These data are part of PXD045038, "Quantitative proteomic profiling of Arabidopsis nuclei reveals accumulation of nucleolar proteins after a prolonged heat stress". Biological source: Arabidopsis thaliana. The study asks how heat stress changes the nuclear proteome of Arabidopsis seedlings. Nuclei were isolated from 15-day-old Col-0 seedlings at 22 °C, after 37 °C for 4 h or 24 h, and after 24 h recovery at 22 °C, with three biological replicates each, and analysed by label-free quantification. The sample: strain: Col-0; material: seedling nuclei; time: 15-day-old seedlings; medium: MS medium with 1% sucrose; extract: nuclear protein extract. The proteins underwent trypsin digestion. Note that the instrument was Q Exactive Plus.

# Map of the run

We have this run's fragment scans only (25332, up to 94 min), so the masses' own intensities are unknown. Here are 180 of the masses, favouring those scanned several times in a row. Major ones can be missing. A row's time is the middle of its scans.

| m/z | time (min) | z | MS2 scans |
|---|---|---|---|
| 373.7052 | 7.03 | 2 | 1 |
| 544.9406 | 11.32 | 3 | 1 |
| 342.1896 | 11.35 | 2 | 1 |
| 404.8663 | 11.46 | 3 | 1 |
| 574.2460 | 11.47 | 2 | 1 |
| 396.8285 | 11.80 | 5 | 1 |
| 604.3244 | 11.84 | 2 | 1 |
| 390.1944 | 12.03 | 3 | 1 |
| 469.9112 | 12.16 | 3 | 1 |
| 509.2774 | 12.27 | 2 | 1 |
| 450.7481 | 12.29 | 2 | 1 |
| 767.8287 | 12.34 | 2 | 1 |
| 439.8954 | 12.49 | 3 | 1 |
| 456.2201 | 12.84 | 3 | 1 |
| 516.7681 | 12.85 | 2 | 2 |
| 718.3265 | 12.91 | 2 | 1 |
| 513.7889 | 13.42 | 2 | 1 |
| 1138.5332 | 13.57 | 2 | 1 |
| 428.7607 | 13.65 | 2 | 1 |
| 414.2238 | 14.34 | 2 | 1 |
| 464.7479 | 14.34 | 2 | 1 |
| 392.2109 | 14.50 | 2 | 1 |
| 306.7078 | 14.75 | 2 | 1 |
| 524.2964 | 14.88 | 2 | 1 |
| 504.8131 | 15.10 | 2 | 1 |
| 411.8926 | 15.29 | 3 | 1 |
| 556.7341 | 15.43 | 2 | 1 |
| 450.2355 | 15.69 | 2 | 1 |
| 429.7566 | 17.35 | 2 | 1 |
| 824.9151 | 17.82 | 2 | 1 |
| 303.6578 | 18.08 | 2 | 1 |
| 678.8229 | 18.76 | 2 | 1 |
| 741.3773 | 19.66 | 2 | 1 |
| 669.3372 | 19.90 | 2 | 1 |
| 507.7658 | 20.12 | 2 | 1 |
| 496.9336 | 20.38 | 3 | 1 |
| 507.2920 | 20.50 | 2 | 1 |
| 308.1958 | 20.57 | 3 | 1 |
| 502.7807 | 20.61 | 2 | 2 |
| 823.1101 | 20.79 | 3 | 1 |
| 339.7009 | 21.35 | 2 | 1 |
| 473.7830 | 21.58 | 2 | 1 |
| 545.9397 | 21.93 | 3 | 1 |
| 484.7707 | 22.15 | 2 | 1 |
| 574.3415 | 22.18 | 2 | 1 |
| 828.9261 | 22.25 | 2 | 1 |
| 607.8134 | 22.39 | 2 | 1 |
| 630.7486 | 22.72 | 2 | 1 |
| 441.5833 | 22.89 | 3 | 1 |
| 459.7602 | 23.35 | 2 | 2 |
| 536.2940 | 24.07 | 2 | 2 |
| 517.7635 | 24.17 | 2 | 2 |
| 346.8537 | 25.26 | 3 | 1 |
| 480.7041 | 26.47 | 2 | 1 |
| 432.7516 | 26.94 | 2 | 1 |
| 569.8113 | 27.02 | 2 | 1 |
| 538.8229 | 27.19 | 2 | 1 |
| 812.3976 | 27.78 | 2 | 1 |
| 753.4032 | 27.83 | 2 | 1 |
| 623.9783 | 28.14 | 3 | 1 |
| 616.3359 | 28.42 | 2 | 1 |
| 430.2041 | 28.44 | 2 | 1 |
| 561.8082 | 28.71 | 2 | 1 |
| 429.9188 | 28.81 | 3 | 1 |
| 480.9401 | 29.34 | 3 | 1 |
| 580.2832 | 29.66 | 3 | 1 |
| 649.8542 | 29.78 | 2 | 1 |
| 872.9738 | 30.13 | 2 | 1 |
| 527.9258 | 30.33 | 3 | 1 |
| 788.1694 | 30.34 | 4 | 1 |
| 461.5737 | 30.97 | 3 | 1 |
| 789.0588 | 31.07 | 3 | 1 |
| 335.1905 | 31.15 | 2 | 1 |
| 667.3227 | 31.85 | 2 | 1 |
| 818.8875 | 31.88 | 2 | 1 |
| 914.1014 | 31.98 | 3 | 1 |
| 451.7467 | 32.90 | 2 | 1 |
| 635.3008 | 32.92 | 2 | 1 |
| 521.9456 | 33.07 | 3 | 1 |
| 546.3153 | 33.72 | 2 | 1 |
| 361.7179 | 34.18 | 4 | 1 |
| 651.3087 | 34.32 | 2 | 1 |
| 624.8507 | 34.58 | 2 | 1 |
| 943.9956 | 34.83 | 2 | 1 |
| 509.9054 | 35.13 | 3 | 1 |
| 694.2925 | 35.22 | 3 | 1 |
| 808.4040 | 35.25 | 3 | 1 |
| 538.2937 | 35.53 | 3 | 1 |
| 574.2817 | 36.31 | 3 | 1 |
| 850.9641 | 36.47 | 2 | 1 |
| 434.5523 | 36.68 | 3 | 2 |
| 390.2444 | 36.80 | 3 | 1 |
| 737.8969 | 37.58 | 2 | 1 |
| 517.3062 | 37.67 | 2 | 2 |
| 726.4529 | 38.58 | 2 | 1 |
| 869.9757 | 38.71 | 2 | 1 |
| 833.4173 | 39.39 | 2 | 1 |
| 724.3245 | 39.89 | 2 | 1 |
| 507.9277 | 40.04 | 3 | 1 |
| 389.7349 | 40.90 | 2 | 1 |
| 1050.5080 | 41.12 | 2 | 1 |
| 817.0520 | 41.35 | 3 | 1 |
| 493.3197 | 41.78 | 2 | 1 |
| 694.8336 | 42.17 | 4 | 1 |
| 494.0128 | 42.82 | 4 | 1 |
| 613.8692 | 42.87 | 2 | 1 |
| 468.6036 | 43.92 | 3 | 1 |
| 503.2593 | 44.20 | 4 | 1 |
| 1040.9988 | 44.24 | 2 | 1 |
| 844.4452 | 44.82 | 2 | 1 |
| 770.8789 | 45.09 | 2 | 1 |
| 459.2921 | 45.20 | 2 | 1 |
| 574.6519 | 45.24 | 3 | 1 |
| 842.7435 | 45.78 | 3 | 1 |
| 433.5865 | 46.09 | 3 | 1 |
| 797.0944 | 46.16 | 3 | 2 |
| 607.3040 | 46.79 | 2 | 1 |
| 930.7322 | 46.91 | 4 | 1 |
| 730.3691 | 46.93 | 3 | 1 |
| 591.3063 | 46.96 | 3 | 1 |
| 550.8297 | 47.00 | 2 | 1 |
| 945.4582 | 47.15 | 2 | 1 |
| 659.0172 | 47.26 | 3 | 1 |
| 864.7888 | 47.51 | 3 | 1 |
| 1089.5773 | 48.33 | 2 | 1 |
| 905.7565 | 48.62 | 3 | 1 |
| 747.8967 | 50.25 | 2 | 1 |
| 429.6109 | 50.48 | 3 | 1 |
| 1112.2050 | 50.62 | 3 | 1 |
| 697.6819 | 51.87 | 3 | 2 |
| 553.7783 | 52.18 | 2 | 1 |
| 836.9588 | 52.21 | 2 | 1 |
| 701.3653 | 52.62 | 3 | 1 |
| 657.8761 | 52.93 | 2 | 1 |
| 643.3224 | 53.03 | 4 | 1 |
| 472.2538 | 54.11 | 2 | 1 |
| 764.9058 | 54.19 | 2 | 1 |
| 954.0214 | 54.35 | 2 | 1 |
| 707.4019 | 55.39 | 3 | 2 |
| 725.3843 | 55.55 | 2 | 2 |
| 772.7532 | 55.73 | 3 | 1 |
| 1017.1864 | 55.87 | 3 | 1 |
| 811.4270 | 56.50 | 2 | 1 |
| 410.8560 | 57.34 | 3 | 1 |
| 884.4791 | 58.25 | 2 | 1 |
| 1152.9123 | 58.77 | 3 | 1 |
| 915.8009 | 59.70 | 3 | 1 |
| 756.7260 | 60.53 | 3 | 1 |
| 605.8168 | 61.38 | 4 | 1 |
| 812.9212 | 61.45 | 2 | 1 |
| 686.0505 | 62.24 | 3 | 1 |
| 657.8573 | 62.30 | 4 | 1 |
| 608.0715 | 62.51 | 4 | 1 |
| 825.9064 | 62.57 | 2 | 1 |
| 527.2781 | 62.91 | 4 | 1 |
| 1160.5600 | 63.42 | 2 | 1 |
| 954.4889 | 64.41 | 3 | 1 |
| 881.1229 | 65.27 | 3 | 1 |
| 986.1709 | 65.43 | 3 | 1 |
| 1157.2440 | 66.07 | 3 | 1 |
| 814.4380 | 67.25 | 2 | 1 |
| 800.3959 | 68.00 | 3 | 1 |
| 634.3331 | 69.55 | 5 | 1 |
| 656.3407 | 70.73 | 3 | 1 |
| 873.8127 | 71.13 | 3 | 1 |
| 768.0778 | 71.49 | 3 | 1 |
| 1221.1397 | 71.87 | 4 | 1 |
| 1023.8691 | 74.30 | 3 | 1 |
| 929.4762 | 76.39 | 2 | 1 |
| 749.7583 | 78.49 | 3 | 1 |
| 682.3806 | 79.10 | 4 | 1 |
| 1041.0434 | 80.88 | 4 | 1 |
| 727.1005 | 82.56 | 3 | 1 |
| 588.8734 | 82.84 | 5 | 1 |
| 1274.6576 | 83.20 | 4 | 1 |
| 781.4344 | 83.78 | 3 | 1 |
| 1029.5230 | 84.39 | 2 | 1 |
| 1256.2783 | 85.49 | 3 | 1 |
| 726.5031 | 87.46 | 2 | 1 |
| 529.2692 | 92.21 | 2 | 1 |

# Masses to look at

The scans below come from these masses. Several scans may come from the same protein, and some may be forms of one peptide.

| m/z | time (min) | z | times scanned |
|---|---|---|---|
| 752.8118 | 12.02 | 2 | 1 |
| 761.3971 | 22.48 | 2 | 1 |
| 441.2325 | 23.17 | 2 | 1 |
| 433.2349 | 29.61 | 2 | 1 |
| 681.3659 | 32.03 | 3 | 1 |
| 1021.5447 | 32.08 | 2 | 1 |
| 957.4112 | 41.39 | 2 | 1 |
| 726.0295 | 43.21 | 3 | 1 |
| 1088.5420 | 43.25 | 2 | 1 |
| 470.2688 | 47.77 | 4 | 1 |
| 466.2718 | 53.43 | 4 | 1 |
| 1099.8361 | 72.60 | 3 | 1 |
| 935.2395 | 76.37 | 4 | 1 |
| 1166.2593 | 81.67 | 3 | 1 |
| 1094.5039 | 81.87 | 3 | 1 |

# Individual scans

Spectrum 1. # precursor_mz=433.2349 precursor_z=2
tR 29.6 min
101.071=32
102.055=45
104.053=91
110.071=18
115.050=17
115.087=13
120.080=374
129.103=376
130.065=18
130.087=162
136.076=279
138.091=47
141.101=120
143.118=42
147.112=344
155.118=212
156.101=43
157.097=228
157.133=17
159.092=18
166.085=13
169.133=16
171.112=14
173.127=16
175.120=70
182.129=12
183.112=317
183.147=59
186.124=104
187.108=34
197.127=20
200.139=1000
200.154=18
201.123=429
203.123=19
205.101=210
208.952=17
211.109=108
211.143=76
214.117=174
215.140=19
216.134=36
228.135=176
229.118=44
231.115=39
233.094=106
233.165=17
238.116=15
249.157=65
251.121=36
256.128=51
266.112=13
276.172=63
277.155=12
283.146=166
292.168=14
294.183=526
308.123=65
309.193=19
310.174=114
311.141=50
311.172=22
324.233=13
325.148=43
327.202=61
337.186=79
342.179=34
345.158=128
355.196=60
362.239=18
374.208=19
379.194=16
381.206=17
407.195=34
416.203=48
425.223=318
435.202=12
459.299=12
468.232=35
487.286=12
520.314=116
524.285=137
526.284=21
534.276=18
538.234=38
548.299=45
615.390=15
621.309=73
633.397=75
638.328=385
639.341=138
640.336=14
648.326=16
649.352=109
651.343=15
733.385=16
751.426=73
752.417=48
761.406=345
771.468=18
Proposed sequence: NLNVMFK
How sure: 99%
Marked peaks: 147.112 [y1] | 294.183 [y2] | 425.223 [y3] | 524.285 [y4] | 638.328 [y5] | 751.426 [y6] | 228.135 [b2] | 342.179 [b3] | 129.103 [y1-H2O] | 130.087 [y1-NH3] | 276.172 [y2-H2O] | 277.155 [y2-NH3] | 621.309 [y5-NH3] | 211.109 [b2-NH3] | 325.148 [b3-NH3] | 200.139 [a2] | 203.123 [internal VM-CO] | 231.115 [internal VM] | 327.202 [internal LNV] | 345.158 [internal NVM] | 104.053 [Imm-M] | 120.080 [Imm-F]

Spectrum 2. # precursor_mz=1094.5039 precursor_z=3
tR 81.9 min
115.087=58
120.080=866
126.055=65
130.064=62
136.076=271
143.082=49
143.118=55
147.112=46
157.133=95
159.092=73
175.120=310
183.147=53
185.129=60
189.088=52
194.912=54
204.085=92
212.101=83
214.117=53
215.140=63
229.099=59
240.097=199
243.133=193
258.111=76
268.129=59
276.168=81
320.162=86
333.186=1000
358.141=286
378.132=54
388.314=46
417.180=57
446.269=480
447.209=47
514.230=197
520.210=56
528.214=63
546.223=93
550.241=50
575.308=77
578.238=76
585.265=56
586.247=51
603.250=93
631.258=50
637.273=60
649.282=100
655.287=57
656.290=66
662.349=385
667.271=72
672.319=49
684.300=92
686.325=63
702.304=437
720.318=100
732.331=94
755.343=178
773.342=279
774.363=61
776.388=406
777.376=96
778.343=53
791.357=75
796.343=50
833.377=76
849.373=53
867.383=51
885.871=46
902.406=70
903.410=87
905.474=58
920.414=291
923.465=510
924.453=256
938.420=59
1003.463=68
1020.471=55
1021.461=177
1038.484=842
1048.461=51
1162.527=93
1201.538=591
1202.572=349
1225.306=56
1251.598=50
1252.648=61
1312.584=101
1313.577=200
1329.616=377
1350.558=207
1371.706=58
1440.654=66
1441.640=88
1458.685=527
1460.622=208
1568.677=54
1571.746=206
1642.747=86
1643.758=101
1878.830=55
Proposed sequence: TSPMEGVAFTVDDFAAAIEQYDFNSEIGTR
How sure: 99%
Marked peaks: 175.120 [y1] | 276.168 [y2] | 333.186 [y3] | 446.269 [y4] | 575.308 [y5] | 662.349 [y6] | 776.388 [y7] | 923.465 [y8] | 1038.484 [y9] | 1201.538 [y10] | 1329.616 [y11] | 1571.746 [y13] | 1642.747 [y14] | 189.088 [b2] | 417.180 [b4] | 546.223 [b5] | 603.250 [b6] | 702.304 [b7] | 773.342 [b8] | 920.414 [b9] | 1021.461 [b10] | 1568.677 [b15] | 1020.471 [y9-H2O] | 1312.584 [y11-NH3] | 656.290 [y11-H2O++] | 1440.654 [y12-H2O] | 1441.640 [y12-NH3] | 777.376 [y13-H2O++] | 268.129 [b3-H2O] | 528.214 [b5-H2O] | 684.300 [b7-H2O] | 755.343 [b8-H2O] | 902.406 [b9-H2O] | 1003.463 [b10-H2O] | 115.087 [internal AA-CO] | 143.082 [internal AA] | 157.133 [internal AI-CO] | 185.129 [internal AI] | 214.117 [internal AAA] | 215.140 [internal IE-CO] | 229.099 [internal PM] | 243.133 [internal IE] | 320.162 [internal AFT] | 358.141 [internal PME] | 378.132 [internal DDF] | 514.230 [internal PMEGV] | 585.265 [internal PMEGVA] | 120.080 [Imm-F] | 136.076 [Imm-Y] | 1643.758 [y14 13C]

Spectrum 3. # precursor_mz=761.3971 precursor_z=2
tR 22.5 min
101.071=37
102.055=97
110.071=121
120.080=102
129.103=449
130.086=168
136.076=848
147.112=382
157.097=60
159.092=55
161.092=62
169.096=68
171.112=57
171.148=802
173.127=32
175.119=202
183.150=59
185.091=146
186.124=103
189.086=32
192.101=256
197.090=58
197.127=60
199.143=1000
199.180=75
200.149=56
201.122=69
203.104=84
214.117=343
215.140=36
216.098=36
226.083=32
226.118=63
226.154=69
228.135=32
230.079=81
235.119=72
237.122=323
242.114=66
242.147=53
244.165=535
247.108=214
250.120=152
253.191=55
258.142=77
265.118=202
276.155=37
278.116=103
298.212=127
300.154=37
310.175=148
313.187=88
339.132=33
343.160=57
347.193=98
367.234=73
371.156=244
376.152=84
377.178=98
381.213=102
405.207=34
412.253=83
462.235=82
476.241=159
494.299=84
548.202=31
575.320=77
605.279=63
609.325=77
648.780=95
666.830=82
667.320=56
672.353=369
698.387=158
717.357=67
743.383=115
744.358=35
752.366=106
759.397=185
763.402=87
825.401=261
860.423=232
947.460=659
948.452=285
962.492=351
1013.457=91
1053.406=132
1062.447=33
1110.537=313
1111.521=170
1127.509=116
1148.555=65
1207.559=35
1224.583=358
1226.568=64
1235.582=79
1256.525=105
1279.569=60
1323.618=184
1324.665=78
Proposed sequence: VVVNYSTSPVEAEK
How sure: 99%
Marked peaks: 147.112 [y1] | 276.155 [y2] | 347.193 [y3] | 476.241 [y4] | 672.353 [y6] | 759.397 [y7] | 860.423 [y8] | 947.460 [y9] | 1110.537 [y10] | 1224.583 [y11] | 1323.618 [y12] | 199.143 [b2] | 298.212 [b3] | 412.253 [b4] | 575.320 [b5] | 763.402 [b7] | 129.103 [y1-H2O] | 130.086 [y1-NH3] | 258.142 [y2-H2O] | 1207.559 [y11-NH3] | 171.148 [a2] | 157.097 [internal SP-CO] | 161.092 [internal ST-CO] | 185.091 [internal SP] | 186.124 [internal VN-CO] | 189.086 [internal ST] | 197.127 [internal PV] | 214.117 [internal VN] | 250.120 [internal NY-CO] | 278.116 [internal NY] | 300.154 [internal VEA] | 313.187 [internal VVN] | 377.178 [internal VNY] | 102.055 [Imm-E] | 136.076 [Imm-Y] | 200.149 [b2 13C]
Looks chimeric with: YTENGMSEDLAYK (2+, m/z 760.83): 265.118 [b2] | 310.175 [y2] | 381.213 [y3] | 494.299 [y4] | 609.325 [y5] | 825.401 [y7] | 1013.457 [y9] | 1127.509 [y10]

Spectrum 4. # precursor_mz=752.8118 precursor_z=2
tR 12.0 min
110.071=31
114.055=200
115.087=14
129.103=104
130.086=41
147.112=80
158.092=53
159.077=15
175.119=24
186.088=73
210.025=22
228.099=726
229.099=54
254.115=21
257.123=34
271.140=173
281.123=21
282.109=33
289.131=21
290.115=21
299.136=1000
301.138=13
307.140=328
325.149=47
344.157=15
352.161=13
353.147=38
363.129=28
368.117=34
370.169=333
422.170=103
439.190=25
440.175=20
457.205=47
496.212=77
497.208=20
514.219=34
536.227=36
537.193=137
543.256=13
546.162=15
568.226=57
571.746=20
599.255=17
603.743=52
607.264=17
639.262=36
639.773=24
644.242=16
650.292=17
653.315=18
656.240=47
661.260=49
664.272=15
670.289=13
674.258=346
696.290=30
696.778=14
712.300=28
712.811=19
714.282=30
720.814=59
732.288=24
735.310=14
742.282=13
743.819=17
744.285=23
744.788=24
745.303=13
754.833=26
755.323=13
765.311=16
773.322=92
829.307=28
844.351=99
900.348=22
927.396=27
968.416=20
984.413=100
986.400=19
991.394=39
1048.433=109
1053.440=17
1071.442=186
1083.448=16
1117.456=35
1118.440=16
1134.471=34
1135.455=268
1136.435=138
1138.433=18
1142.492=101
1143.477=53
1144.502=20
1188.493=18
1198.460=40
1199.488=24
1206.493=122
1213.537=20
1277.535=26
Proposed sequence: (ac)-ANAASGM(ox)AVHDDC(cam)K
How sure: 99%
Marked peaks: 147.112 [y1] | 307.140 [y2] | 422.170 [y3] | 537.193 [y4] | 674.258 [y5] | 773.322 [y6] | 844.351 [y7] | 991.394 [y8] | 1048.433 [y9] | 1135.455 [y10] | 568.226 [y10++] | 1206.493 [y11] | 603.743 [y11++] | 1277.535 [y12] | 639.262 [y12++] | 696.290 [y13++] | 114.055 [b1] | 228.099 [b2] | 299.136 [b3] | 370.169 [b4] | 457.205 [b5] | 514.219 [b6] | 661.260 [b7] | 732.288 [b8] | 968.416 [b10] | 1083.448 [b11] | 1198.460 [b12] | 129.103 [y1-H2O] | 130.086 [y1-NH3] | 289.131 [y2-H2O] | 290.115 [y2-NH3] | 656.240 [y5-H2O] | 755.323 [y6-H2O] | 927.396 [y8-CH4SO] | 984.413 [y9-CH4SO] | 1071.442 [y10-CH4SO] | 1117.456 [y10-H2O] | 1118.440 [y10-NH3] | 536.227 [y10-CH4SO++] | 1142.492 [y11-CH4SO] | 1188.493 [y11-H2O] | 571.746 [y11-CH4SO++] | 607.264 [y12-CH4SO++] | 281.123 [b3-H2O] | 282.109 [b3-NH3] | 352.161 [b4-H2O] | 353.147 [b4-NH3] | 439.190 [b5-H2O] | 440.175 [b5-NH3] | 496.212 [b6-H2O] | 497.208 [b6-NH3] | 644.242 [b7-NH3] | 714.282 [b8-H2O] | 1134.471 [b12-CH4SO] | 271.140 [a3] | 720.814 [prec-CH4SO++] | 743.819 [prec-H2O++] | 744.285 [prec-NH3++] | 158.092 [internal NA-CO] | 159.077 [internal AS] | 186.088 [internal NA] | 257.123 [internal NAA] | 344.157 [internal NAAS] | 363.129 [internal ASGM(ox)] | 368.117 [internal HDD] | 110.071 [Imm-H] | 744.788 [prec-NH3++ 13C]

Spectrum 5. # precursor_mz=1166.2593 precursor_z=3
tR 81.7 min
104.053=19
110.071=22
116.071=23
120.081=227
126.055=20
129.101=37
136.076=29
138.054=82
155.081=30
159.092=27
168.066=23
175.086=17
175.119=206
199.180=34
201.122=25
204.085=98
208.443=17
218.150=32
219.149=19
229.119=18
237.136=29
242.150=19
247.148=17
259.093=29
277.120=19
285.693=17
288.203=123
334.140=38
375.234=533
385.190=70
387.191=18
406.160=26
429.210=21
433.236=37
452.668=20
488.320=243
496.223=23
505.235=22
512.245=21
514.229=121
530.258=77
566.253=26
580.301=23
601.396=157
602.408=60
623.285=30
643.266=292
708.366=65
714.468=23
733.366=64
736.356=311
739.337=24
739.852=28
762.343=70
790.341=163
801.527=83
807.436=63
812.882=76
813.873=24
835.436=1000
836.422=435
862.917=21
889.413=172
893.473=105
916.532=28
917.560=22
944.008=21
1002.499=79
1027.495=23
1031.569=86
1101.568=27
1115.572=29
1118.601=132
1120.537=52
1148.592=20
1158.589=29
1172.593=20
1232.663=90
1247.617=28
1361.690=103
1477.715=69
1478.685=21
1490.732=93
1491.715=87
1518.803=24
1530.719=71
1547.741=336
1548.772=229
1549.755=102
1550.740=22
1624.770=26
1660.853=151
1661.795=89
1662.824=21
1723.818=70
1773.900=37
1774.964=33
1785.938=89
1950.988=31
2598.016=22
Proposed sequence: HVEEAGIVPGMVEEFVIIGENESDDSLLLSLR
How sure: 99%
Marked peaks: 175.119 [y1] | 288.203 [y2] | 375.234 [y3] | 488.320 [y4] | 601.396 [y5] | 801.527 [y7] | 916.532 [y8] | 1031.569 [y9] | 1118.601 [y10] | 1361.690 [y12] | 1490.732 [y13] | 1547.741 [y14] | 1660.853 [y15] | 1773.900 [y16] | 237.136 [b2] | 566.253 [b5] | 623.285 [b6] | 736.356 [b7] | 835.436 [b8] | 1120.537 [b11] | 1477.715 [b14] | 1624.770 [b15] | 812.882 [b15++] | 1723.818 [b16] | 1661.795 [b31++] | 1101.568 [y10-NH3] | 1530.719 [y14-NH3] | 708.366 [a7] | 807.436 [a8] | 155.081 [internal PG] | 201.122 [internal SL] | 229.119 [internal VE] | 242.150 [internal AGI] | 259.093 [internal EE] | 277.120 [internal EF] | 385.190 [internal VPGM] | 406.160 [internal EEF] | 514.229 [internal PGMVE] | 104.053 [Imm-M] | 110.071 [Imm-H] | 120.081 [Imm-F]

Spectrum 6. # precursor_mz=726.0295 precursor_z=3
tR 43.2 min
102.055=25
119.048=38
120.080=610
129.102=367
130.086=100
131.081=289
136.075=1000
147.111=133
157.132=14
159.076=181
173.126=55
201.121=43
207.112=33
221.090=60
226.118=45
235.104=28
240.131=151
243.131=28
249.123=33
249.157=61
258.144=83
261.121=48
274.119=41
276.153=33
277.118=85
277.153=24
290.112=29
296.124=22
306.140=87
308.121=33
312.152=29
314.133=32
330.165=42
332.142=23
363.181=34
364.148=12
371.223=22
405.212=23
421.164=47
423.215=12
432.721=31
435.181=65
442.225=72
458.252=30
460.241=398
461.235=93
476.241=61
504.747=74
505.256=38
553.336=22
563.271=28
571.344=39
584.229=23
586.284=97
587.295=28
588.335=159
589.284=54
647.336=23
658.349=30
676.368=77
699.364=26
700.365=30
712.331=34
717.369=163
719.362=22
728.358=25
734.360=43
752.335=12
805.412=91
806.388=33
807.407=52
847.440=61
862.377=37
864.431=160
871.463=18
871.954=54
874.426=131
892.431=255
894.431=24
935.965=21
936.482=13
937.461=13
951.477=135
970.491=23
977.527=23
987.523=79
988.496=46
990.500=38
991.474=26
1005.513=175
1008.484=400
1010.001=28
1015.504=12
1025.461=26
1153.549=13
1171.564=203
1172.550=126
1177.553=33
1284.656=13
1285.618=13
Proposed sequence: SAFEKLESIYGSFEKPSEK
How sure: 99%
Marked peaks: 147.111 [y1] | 276.153 [y2] | 363.181 [y3] | 460.241 [y4] | 588.335 [y5] | 717.369 [y6] | 864.431 [y7] | 432.721 [y7++] | 951.477 [y8] | 476.241 [y8++] | 1008.484 [y9] | 504.747 [y9++] | 1171.564 [y10] | 586.284 [y10++] | 1284.656 [y11] | 807.407 [y14++] | 871.463 [y15++] | 935.965 [y16++] | 159.076 [b2] | 306.140 [b3] | 435.181 [b4] | 563.271 [b5] | 676.368 [b6] | 805.412 [b7] | 892.431 [b8] | 1005.513 [b9] | 1015.504 [b18++] | 129.102 [y1-H2O] | 130.086 [y1-NH3] | 258.144 [y2-H2O] | 442.225 [y4-H2O] | 699.364 [y6-H2O] | 700.365 [y6-NH3] | 990.500 [y9-H2O] | 991.474 [y9-NH3] | 1153.549 [y10-H2O] | 658.349 [b6-H2O] | 874.426 [b8-H2O] | 987.523 [b9-H2O] | 988.496 [b9-NH3] | 131.081 [a2] | 977.527 [a9] | 173.126 [internal SI-CO] | 201.121 [internal SI] | 207.112 [internal SF-CO] | 221.090 [internal YG] | 235.104 [internal SF] | 243.131 [internal LE] | 249.123 [internal FE-CO] | 249.157 [internal IY-CO] | 277.118 [internal FE] | 277.153 [internal IY] | 290.112 [internal YGS-H2O] | 296.124 [internal PSE-H2O] | 308.121 [internal YGS] | 312.152 [internal LES-H2O] | 314.133 [internal PSE] | 330.165 [internal LES] | 364.148 [internal SFE] | 405.212 [internal FEK] | 102.055 [Imm-E] | 120.080 [Imm-F] | 136.075 [Imm-Y]

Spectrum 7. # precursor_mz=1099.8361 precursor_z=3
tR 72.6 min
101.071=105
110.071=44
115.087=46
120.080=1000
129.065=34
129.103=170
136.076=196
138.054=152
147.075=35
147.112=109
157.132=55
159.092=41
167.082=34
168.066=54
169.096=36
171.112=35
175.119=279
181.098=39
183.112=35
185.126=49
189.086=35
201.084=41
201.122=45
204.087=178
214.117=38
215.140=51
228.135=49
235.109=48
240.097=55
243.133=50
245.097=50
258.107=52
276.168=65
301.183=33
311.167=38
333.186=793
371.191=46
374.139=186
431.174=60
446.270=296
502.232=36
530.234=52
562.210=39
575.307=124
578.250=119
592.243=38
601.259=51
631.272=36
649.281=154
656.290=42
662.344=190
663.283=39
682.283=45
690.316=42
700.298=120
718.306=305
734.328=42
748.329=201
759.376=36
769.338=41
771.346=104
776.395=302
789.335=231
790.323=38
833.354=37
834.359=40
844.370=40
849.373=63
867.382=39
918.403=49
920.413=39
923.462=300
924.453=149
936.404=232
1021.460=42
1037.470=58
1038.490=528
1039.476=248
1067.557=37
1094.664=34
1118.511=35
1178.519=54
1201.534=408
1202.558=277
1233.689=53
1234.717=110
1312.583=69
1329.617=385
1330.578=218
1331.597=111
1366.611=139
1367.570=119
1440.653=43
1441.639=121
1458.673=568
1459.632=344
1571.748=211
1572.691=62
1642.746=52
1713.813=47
Relative to scan 2, the neutral mass is about 16.00 Da heavier. Shared peaks include scan 2's y6, y7, y8, y9, y10, y11, y13 and y14. Moved by the same mass: that scan's b5 to 562.210, b7 to 718.306, b8 to 789.335, b9 to 936.404, b10 to 1037.470.
Proposed sequence: TSPM(ox)EGVAFTVDDFAAAIEQYDFNSEIGTR
How sure: 99%
Marked peaks: 175.119 [y1] | 276.168 [y2] | 333.186 [y3] | 446.270 [y4] | 575.307 [y5] | 662.344 [y6] | 776.395 [y7] | 923.462 [y8] | 1038.490 [y9] | 1201.534 [y10] | 1329.617 [y11] | 1458.673 [y12] | 1571.748 [y13] | 1642.746 [y14] | 1713.813 [y15] | 189.086 [b2] | 562.210 [b5] | 718.306 [b7] | 789.335 [b8] | 936.404 [b9] | 1037.470 [b10] | 759.376 [y7-NH3] | 1021.460 [y9-NH3] | 1312.583 [y11-NH3] | 656.290 [y11-H2O++] | 1440.653 [y12-H2O] | 1441.639 [y12-NH3] | 1331.597 [y24-NH3++] | 700.298 [b7-H2O] | 771.346 [b8-H2O] | 918.403 [b9-H2O] | 1118.511 [b11-H2O] | 690.316 [a7] | 157.132 [internal AI-CO] | 171.112 [internal VA] | 183.112 [internal TV-H2O] | 185.126 [internal AI] | 201.122 [internal TV] | 214.117 [internal AAA] | 215.140 [internal IE-CO] | 228.135 [internal GVA] | 240.097 [internal EQ-H2O] | 243.133 [internal IE] | 245.097 [internal PM(ox)] | 258.107 [internal EQ] | 371.191 [internal IEQ] | 374.139 [internal PM(ox)E] | 431.174 [internal TVDD] | 101.071 [Imm-Q] | 120.080 [Imm-F] | 136.076 [Imm-Y]

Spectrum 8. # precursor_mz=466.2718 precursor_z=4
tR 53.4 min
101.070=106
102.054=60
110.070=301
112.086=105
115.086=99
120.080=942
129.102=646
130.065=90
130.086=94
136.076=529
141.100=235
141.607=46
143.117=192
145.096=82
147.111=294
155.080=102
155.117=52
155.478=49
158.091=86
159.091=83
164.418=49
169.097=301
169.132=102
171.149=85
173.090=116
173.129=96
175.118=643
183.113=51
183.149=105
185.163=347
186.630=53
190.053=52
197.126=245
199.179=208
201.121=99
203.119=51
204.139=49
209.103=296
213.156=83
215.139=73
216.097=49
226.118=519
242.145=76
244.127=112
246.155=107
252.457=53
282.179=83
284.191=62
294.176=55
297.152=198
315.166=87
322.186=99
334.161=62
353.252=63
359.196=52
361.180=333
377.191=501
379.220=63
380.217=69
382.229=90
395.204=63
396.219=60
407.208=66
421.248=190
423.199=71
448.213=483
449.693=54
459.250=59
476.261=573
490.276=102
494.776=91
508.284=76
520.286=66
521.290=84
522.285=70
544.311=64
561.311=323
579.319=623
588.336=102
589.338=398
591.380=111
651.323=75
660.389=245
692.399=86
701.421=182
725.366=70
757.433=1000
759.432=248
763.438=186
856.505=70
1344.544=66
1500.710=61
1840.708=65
Proposed sequence: HAIVSAIAATAVPALVMAR
How sure: 99%
Marked peaks: 175.118 [y1] | 246.155 [y2] | 377.191 [y3] | 476.261 [y4] | 589.338 [y5] | 660.389 [y6] | 757.433 [y7] | 379.220 [y7++] | 856.505 [y8] | 209.103 [b2] | 322.186 [b3] | 421.248 [b4] | 508.284 [b5] | 579.319 [b6] | 692.399 [b7] | 763.438 [b8] | 382.229 [b8++] | 158.091 [y1-NH3] | 490.276 [b5-H2O] | 561.311 [b6-H2O] | 494.776 [b11-H2O++] | 544.311 [b12-H2O++] | 226.118 [internal AAT-H2O] | 244.127 [internal AAT] | 282.179 [internal PAL] | 315.166 [internal AATA] | 110.070 [Imm-H] | 112.086 [Imm-R-NH3]

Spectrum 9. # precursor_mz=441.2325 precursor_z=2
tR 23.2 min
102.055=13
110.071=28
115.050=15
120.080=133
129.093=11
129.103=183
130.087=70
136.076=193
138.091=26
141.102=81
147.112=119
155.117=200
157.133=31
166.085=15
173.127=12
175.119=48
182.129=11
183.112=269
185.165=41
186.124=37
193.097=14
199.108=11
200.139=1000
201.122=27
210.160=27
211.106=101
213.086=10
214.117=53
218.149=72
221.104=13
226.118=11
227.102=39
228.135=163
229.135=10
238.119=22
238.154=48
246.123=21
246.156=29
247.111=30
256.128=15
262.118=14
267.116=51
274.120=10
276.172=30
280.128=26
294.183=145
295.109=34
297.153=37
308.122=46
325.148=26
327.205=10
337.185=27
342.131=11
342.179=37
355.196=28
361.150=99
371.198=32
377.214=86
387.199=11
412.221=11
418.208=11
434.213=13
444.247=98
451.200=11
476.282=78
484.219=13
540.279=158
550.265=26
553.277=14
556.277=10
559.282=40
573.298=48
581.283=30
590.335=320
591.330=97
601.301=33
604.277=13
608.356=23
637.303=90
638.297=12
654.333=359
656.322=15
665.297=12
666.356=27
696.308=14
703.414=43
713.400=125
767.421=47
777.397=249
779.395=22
Compared with scan 1, this peptide measures about 16.00 Da heavier. Recurring here: scan 1's b2, b3, y1 and y2. Shifted by that mass: scan 1's y4 to 540.279, y5 to 654.333, y6 to 767.421.
Proposed sequence: NLNVM(ox)FK
How sure: 99%
Marked peaks: 147.112 [y1] | 294.183 [y2] | 540.279 [y4] | 654.333 [y5] | 767.421 [y6] | 228.135 [b2] | 342.179 [b3] | 129.103 [y1-H2O] | 130.087 [y1-NH3] | 276.172 [y2-H2O] | 590.335 [y5-CH4SO] | 637.303 [y5-NH3] | 703.414 [y6-CH4SO] | 211.106 [b2-NH3] | 325.148 [b3-NH3] | 200.139 [a2] | 247.111 [internal VM(ox)] | 327.205 [internal LNV] | 120.080 [Imm-F]

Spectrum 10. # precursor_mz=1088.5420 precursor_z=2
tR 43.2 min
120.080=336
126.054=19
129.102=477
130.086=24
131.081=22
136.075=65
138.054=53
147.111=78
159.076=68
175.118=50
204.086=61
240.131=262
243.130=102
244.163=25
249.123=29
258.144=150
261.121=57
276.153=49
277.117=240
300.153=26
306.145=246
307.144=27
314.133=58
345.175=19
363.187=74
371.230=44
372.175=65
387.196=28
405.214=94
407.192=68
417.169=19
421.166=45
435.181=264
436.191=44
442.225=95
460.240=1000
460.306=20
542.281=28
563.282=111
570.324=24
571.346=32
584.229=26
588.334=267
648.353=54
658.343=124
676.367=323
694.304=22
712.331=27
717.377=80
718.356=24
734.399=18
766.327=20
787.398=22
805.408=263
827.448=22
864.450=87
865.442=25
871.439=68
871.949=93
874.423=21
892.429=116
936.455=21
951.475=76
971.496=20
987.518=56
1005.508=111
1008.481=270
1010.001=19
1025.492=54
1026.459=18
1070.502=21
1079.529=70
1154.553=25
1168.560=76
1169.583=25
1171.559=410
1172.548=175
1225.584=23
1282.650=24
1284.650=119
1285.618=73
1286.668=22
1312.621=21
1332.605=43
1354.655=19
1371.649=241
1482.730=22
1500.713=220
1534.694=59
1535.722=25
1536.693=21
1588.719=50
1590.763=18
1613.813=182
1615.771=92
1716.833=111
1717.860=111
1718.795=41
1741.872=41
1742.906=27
The same neutral mass as scan 6, at another charge and at about the same time. Recurring here: scan 6's y4, y5, y6, y7, y8, y9, y10 and y11.
Proposed sequence: SAFEKLESIYGSFEKPSEK
How sure: 99%
Marked peaks: 147.111 [y1] | 276.153 [y2] | 363.187 [y3] | 460.240 [y4] | 588.334 [y5] | 717.377 [y6] | 864.450 [y7] | 951.475 [y8] | 1008.481 [y9] | 1171.559 [y10] | 1284.650 [y11] | 1500.713 [y13] | 1613.813 [y14] | 1741.872 [y15] | 871.439 [y15++] | 159.076 [b2] | 306.145 [b3] | 435.181 [b4] | 563.282 [b5] | 676.367 [b6] | 805.408 [b7] | 892.429 [b8] | 1005.508 [b9] | 1312.621 [b12] | 1716.833 [b15] | 129.102 [y1-H2O] | 130.086 [y1-NH3] | 258.144 [y2-H2O] | 345.175 [y3-H2O] | 442.225 [y4-H2O] | 570.324 [y5-H2O] | 1154.553 [y10-NH3] | 1354.655 [y12-NH3] | 1482.730 [y13-H2O] | 417.169 [b4-H2O] | 658.343 [b6-H2O] | 787.398 [b7-H2O] | 874.423 [b8-H2O] | 987.518 [b9-H2O] | 131.081 [a2] | 407.192 [a4] | 1079.529 [prec-H2O++] | 249.123 [internal FE-CO] | 277.117 [internal FE] | 314.133 [internal PSE] | 371.230 [internal EKL] | 405.214 [internal FEK] | 120.080 [Imm-F] | 136.075 [Imm-Y]

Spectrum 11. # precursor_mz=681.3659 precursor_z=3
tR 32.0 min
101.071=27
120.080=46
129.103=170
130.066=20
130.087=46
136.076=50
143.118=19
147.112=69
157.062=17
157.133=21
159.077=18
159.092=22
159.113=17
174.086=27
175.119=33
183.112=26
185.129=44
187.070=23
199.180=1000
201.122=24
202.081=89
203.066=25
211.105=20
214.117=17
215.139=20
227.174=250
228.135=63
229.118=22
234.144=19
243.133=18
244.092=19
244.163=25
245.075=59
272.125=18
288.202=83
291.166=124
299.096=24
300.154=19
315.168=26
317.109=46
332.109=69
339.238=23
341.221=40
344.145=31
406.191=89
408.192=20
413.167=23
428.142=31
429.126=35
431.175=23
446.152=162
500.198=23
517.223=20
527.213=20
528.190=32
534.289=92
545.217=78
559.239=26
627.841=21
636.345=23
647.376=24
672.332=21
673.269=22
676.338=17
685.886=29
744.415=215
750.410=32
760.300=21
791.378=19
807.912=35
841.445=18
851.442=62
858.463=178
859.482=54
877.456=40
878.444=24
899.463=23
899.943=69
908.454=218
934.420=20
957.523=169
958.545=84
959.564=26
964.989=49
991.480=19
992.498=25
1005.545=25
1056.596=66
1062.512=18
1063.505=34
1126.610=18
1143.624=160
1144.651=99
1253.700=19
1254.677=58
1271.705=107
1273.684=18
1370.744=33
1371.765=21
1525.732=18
Proposed sequence: IINSDEVQSVVNPIKDGSK
How sure: 99%
Marked peaks: 147.112 [y1] | 234.144 [y2] | 291.166 [y3] | 406.191 [y4] | 534.289 [y5] | 647.376 [y6] | 744.415 [y7] | 858.463 [y8] | 957.523 [y9] | 1056.596 [y10] | 1143.624 [y11] | 1271.705 [y12] | 636.345 [y12++] | 1370.744 [y13] | 685.886 [y13++] | 750.410 [y14++] | 807.912 [y15++] | 851.442 [y16++] | 908.454 [y17++] | 964.989 [y18++] | 227.174 [b2] | 341.221 [b3] | 672.332 [b6] | 899.463 [b8] | 129.103 [y1-H2O] | 130.087 [y1-NH3] | 841.445 [y8-NH3] | 1126.610 [y11-NH3] | 1253.700 [y12-H2O] | 1254.677 [y12-NH3] | 627.841 [y12-NH3++] | 899.943 [y17-NH3++] | 199.180 [a2] | 174.086 [internal NS-CO] | 201.122 [internal EV-CO] | 202.081 [internal NS] | 203.066 [internal SD] | 211.105 [internal EV-H2O] | 214.117 [internal VN] | 228.135 [internal IN] | 229.118 [internal EV] | 245.075 [internal DE] | 299.096 [internal NSD-H2O] | 317.109 [internal NSD] | 332.109 [internal SDE] | 339.238 [internal PIK] | 344.145 [internal DEV] | 431.175 [internal SDEV] | 446.152 [internal NSDE] | 101.071 [Imm-Q]

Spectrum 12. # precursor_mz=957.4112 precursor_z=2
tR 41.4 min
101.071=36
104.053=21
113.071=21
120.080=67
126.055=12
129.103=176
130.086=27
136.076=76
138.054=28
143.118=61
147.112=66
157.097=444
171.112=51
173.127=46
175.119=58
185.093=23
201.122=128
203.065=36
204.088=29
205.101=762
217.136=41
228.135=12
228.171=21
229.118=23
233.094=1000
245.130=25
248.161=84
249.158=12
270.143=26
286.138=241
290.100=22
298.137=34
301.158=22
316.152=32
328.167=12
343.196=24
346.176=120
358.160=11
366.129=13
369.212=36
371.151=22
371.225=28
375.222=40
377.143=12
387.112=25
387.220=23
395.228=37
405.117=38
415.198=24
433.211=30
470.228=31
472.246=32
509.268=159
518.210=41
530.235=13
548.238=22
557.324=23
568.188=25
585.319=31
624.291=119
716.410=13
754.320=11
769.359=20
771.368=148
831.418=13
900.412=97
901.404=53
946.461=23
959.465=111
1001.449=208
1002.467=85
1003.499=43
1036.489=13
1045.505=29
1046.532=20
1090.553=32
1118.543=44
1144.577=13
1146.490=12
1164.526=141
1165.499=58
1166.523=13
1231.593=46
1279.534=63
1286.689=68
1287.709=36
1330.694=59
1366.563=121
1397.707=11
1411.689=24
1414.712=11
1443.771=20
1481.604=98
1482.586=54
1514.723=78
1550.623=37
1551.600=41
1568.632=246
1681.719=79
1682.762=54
Proposed sequence: TMISDSDYTEFDNFTK
How sure: 99%
Marked peaks: 147.112 [y1] | 248.161 [y2] | 395.228 [y3] | 509.268 [y4] | 624.291 [y5] | 771.368 [y6] | 900.412 [y7] | 1001.449 [y8] | 1164.526 [y9] | 1279.534 [y10] | 1366.563 [y11] | 1481.604 [y12] | 1568.632 [y13] | 1681.719 [y14] | 233.094 [b2] | 346.176 [b3] | 433.211 [b4] | 548.238 [b5] | 129.103 [y1-H2O] | 130.086 [y1-NH3] | 1146.490 [y9-H2O] | 1550.623 [y13-H2O] | 1551.600 [y13-NH3] | 328.167 [b3-H2O] | 415.198 [b4-H2O] | 530.235 [b5-H2O] | 205.101 [a2] | 173.127 [internal IS-CO] | 201.122 [internal IS] | 203.065 [internal SD] | 217.136 [internal MI-CO] | 245.130 [internal MI] | 290.100 [internal SDS] | 298.137 [internal ISD-H2O] | 316.152 [internal ISD] | 366.129 [internal SDY] | 377.143 [internal FDN] | 104.053 [Imm-M] | 120.080 [Imm-F] | 136.076 [Imm-Y]

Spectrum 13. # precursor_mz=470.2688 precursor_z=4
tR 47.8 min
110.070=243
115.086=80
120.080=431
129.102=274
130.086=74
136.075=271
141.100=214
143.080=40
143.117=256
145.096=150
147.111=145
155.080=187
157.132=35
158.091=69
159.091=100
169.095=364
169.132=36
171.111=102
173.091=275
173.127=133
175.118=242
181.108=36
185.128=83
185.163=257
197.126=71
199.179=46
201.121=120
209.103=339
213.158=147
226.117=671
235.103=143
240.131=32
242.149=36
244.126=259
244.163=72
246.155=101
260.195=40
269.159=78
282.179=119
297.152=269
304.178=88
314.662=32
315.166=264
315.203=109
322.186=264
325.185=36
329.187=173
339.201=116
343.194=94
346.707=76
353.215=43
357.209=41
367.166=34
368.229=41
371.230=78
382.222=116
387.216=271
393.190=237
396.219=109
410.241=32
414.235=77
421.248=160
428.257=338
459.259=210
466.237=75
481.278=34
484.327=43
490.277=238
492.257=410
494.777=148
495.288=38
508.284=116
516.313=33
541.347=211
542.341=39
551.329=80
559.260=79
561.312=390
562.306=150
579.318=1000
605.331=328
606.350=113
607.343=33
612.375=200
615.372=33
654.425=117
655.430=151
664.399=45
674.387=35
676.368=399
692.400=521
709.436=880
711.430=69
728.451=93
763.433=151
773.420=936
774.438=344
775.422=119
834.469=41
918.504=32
Compared with scan 8, the neutral mass is about 15.99 Da heavier. The peaks in common include that scan's b4, b5, b6, b7, b8, b8++, y1 and y2. Shifted by that mass, divided by the ion's charge: scan 8's y4 to 492.257, y5 to 605.331, y6 to 676.368, y7 to 773.420, y7++ to 387.216.
Proposed sequence: HAIVSAIAATAVPALVM(ox)AR
How sure: 99%
Marked peaks: 175.118 [y1] | 246.155 [y2] | 393.190 [y3] | 492.257 [y4] | 605.331 [y5] | 676.368 [y6] | 773.420 [y7] | 387.216 [y7++] | 209.103 [b2] | 322.186 [b3] | 421.248 [b4] | 508.284 [b5] | 579.318 [b6] | 692.400 [b7] | 346.707 [b7++] | 763.433 [b8] | 382.222 [b8++] | 834.469 [b9] | 158.091 [y1-NH3] | 329.187 [y3-CH4SO] | 428.257 [y4-CH4SO] | 612.375 [y6-CH4SO] | 304.178 [b3-H2O] | 490.277 [b5-H2O] | 561.312 [b6-H2O] | 674.387 [b7-H2O] | 459.259 [b10-H2O++] | 494.777 [b11-H2O++] | 181.108 [a2] | 226.117 [internal AAT-H2O] | 244.126 [internal AAT] | 282.179 [internal PAL] | 315.166 [internal AATA] | 339.201 [internal AVPA] | 343.194 [internal SAIA] | 357.209 [internal IAAT] | 110.070 [Imm-H]

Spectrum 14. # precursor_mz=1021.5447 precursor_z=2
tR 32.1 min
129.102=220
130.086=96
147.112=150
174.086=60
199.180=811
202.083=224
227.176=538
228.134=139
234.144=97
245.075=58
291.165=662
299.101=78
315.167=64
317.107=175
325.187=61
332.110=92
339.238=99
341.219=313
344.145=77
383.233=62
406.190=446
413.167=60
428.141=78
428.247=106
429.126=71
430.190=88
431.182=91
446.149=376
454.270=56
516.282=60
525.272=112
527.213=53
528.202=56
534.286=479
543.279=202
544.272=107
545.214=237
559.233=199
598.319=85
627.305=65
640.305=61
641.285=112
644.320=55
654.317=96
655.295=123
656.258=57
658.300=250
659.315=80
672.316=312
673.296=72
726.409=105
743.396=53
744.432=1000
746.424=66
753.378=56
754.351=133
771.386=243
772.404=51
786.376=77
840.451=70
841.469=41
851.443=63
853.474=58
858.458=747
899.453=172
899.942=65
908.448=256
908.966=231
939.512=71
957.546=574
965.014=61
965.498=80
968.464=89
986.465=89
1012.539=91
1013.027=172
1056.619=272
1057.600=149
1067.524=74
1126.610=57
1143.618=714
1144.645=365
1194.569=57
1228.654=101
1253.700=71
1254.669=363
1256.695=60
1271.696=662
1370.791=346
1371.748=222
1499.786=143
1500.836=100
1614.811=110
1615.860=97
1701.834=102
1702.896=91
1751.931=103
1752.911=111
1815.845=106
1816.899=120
The same neutral mass as scan 11, at another charge and at about the same time. The peaks in common include scan 11's y5, y7, y8, y10, y11, y12, y16++ and y17++.
Proposed sequence: IINSDEVQSVVNPIKDGSK
How sure: 99%
Marked peaks: 147.112 [y1] | 234.144 [y2] | 291.165 [y3] | 406.190 [y4] | 534.286 [y5] | 744.432 [y7] | 858.458 [y8] | 957.546 [y9] | 1056.619 [y10] | 1143.618 [y11] | 1271.696 [y12] | 1370.791 [y13] | 1499.786 [y14] | 1614.811 [y15] | 1701.834 [y16] | 851.443 [y16++] | 908.448 [y17++] | 965.014 [y18++] | 227.176 [b2] | 341.219 [b3] | 428.247 [b4] | 543.279 [b5] | 672.316 [b6] | 771.386 [b7] | 899.453 [b8] | 986.465 [b9] | 1751.931 [b16] | 129.102 [y1-H2O] | 130.086 [y1-NH3] | 516.282 [y5-H2O] | 726.409 [y7-H2O] | 840.451 [y8-H2O] | 939.512 [y9-H2O] | 1126.610 [y11-NH3] | 1253.700 [y12-H2O] | 1254.669 [y12-NH3] | 899.942 [y17-NH3++] | 525.272 [b5-H2O] | 654.317 [b6-H2O] | 655.295 [b6-NH3] | 753.378 [b7-H2O] | 754.351 [b7-NH3] | 968.464 [b9-H2O] | 1067.524 [b10-H2O] | 199.180 [a2] | 644.320 [a6] | 743.396 [a7] | 1012.539 [prec-H2O++] | 1013.027 [prec-NH3++] | 174.086 [internal NS-CO] | 202.083 [internal NS] | 228.134 [internal IN] | 245.075 [internal DE] | 315.167 [internal INS] | 317.107 [internal NSD] | 325.187 [internal NPI] | 332.110 [internal SDE] | 339.238 [internal PIK] | 344.145 [internal DEV] | 430.190 [internal INSD] | 446.149 [internal NSDE] | 598.319 [internal PIKDGS]

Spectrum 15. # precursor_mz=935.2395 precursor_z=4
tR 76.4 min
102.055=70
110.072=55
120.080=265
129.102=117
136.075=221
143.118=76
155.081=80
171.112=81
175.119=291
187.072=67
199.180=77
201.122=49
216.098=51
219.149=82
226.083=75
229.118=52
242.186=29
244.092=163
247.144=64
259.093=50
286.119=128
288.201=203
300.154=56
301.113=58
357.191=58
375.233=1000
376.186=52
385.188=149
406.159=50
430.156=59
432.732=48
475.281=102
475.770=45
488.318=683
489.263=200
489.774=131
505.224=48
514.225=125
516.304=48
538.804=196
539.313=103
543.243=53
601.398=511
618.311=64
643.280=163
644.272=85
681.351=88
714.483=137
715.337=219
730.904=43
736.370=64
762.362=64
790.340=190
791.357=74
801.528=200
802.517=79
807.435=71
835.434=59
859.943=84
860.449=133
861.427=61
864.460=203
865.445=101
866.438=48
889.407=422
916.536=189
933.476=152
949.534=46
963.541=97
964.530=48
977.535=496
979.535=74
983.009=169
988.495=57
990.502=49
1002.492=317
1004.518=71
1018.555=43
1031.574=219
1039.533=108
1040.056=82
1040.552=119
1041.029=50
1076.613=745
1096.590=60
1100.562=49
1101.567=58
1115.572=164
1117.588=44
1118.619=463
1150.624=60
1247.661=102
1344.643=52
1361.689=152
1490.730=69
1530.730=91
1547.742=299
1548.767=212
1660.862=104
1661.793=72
Against scan 5, this peptide measures about 241.17 Da heavier. The peaks in common include that scan's y7, y8, y9, y10, y12, y13, y14 and y15. Shifted by that mass, divided by the ion's charge: that scan's b5 to 807.435 (b7 here), b6 to 864.460 (b8 here), b7 to 977.535 (b9 here), b8 to 1076.613 (b10 here), b15++ to 933.476 (b17++ here).
Proposed sequence: IKHVEEAGIVPGMVEEFVIIGENESDDSLLLSLR
How sure: 99%
Marked peaks: 175.119 [y1] | 288.201 [y2] | 375.233 [y3] | 488.318 [y4] | 601.398 [y5] | 714.483 [y6] | 801.528 [y7] | 916.536 [y8] | 1031.574 [y9] | 1118.619 [y10] | 1247.661 [y11] | 1361.689 [y12] | 681.351 [y12++] | 1490.730 [y13] | 1547.742 [y14] | 1660.862 [y15] | 242.186 [b2] | 807.435 [b7] | 864.460 [b8] | 432.732 [b8++] | 977.535 [b9] | 1076.613 [b10] | 538.804 [b10++] | 730.904 [b14++] | 859.943 [b16++] | 933.476 [b17++] | 983.009 [b18++] | 1039.533 [b19++] | 1101.567 [y10-NH3] | 1344.643 [y12-NH3] | 1530.730 [y14-NH3] | 143.118 [internal GI-CO] | 155.081 [internal PG] | 171.112 [internal GI] | 187.072 [internal GE] | 201.122 [internal SL] | 216.098 [internal EN-CO] | 219.149 [internal FV-CO] | 226.083 [internal EN-H2O] | 229.118 [internal VE] | 244.092 [internal EN] | 247.144 [internal FV] | 259.093 [internal EE] | 300.154 [internal IGE] | 301.113 [internal GEN] | 376.186 [internal EFV] | 385.188 [internal VPGM] | 406.159 [internal EEF] | 430.156 [internal GENE] | 102.055 [Imm-E] | 110.072 [Imm-H] | 120.080 [Imm-F] | 860.449 [b16++ 13C]

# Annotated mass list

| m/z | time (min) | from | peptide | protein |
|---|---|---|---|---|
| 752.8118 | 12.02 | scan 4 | (ac)-ANAASGM(ox)AVHDDC(cam)K | ADF3 (or a close relative) |
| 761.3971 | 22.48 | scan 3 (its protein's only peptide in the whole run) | VVVNYSTSPVEAEK | hypothetical protein (A0A7G2EFF3) (rests on one peptide) |
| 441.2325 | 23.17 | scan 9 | NLNVM(ox)FK | RPL4D |
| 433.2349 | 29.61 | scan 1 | NLNVMFK | RPL4D |
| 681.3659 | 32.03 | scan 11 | IINSDEVQSVVNPIKDGSK | RPL4D |
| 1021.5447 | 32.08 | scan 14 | IINSDEVQSVVNPIKDGSK | RPL4D |
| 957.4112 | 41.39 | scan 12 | TMISDSDYTEFDNFTK | RPL4D (or a close relative) |
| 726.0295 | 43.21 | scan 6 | SAFEKLESIYGSFEKPSEK | RPL4D (or a close relative) |
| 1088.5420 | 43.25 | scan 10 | SAFEKLESIYGSFEKPSEK | RPL4D (or a close relative) |
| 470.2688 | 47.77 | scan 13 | HAIVSAIAATAVPALVM(ox)AR | RPL4D (or a close relative) |
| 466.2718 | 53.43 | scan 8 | HAIVSAIAATAVPALVMAR | RPL4D (or a close relative) |
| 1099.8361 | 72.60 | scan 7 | TSPM(ox)EGVAFTVDDFAAAIEQYDFNSEIGTR | RPS1 |
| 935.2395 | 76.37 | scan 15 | IKHVEEAGIVPGMVEEFVIIGENESDDSLLLSLR | RPS1 |
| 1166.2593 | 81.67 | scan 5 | HVEEAGIVPGMVEEFVIIGENESDDSLLLSLR | RPS1 |
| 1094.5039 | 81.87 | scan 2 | TSPMEGVAFTVDDFAAAIEQYDFNSEIGTR | RPS1 |

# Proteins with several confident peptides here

- Scans 1, 6, 8, 9, 10, 11, 12, 13 and 14: 5 peptides of Large ribosomal subunit protein uL4y (RPL4D, P49691). These scans cover residues 128-146, 262-280, 299-317, 328-334 and 386-401 of its 407 residues. 3 of the peptides could also come from a close relative.
- Scans 2, 5, 7 and 15: 3 peptides of Small ribosomal subunit protein bS1c (RPS1, Q93VC7). These scans cover residues 72-101 and 136-169 of its 416 residues.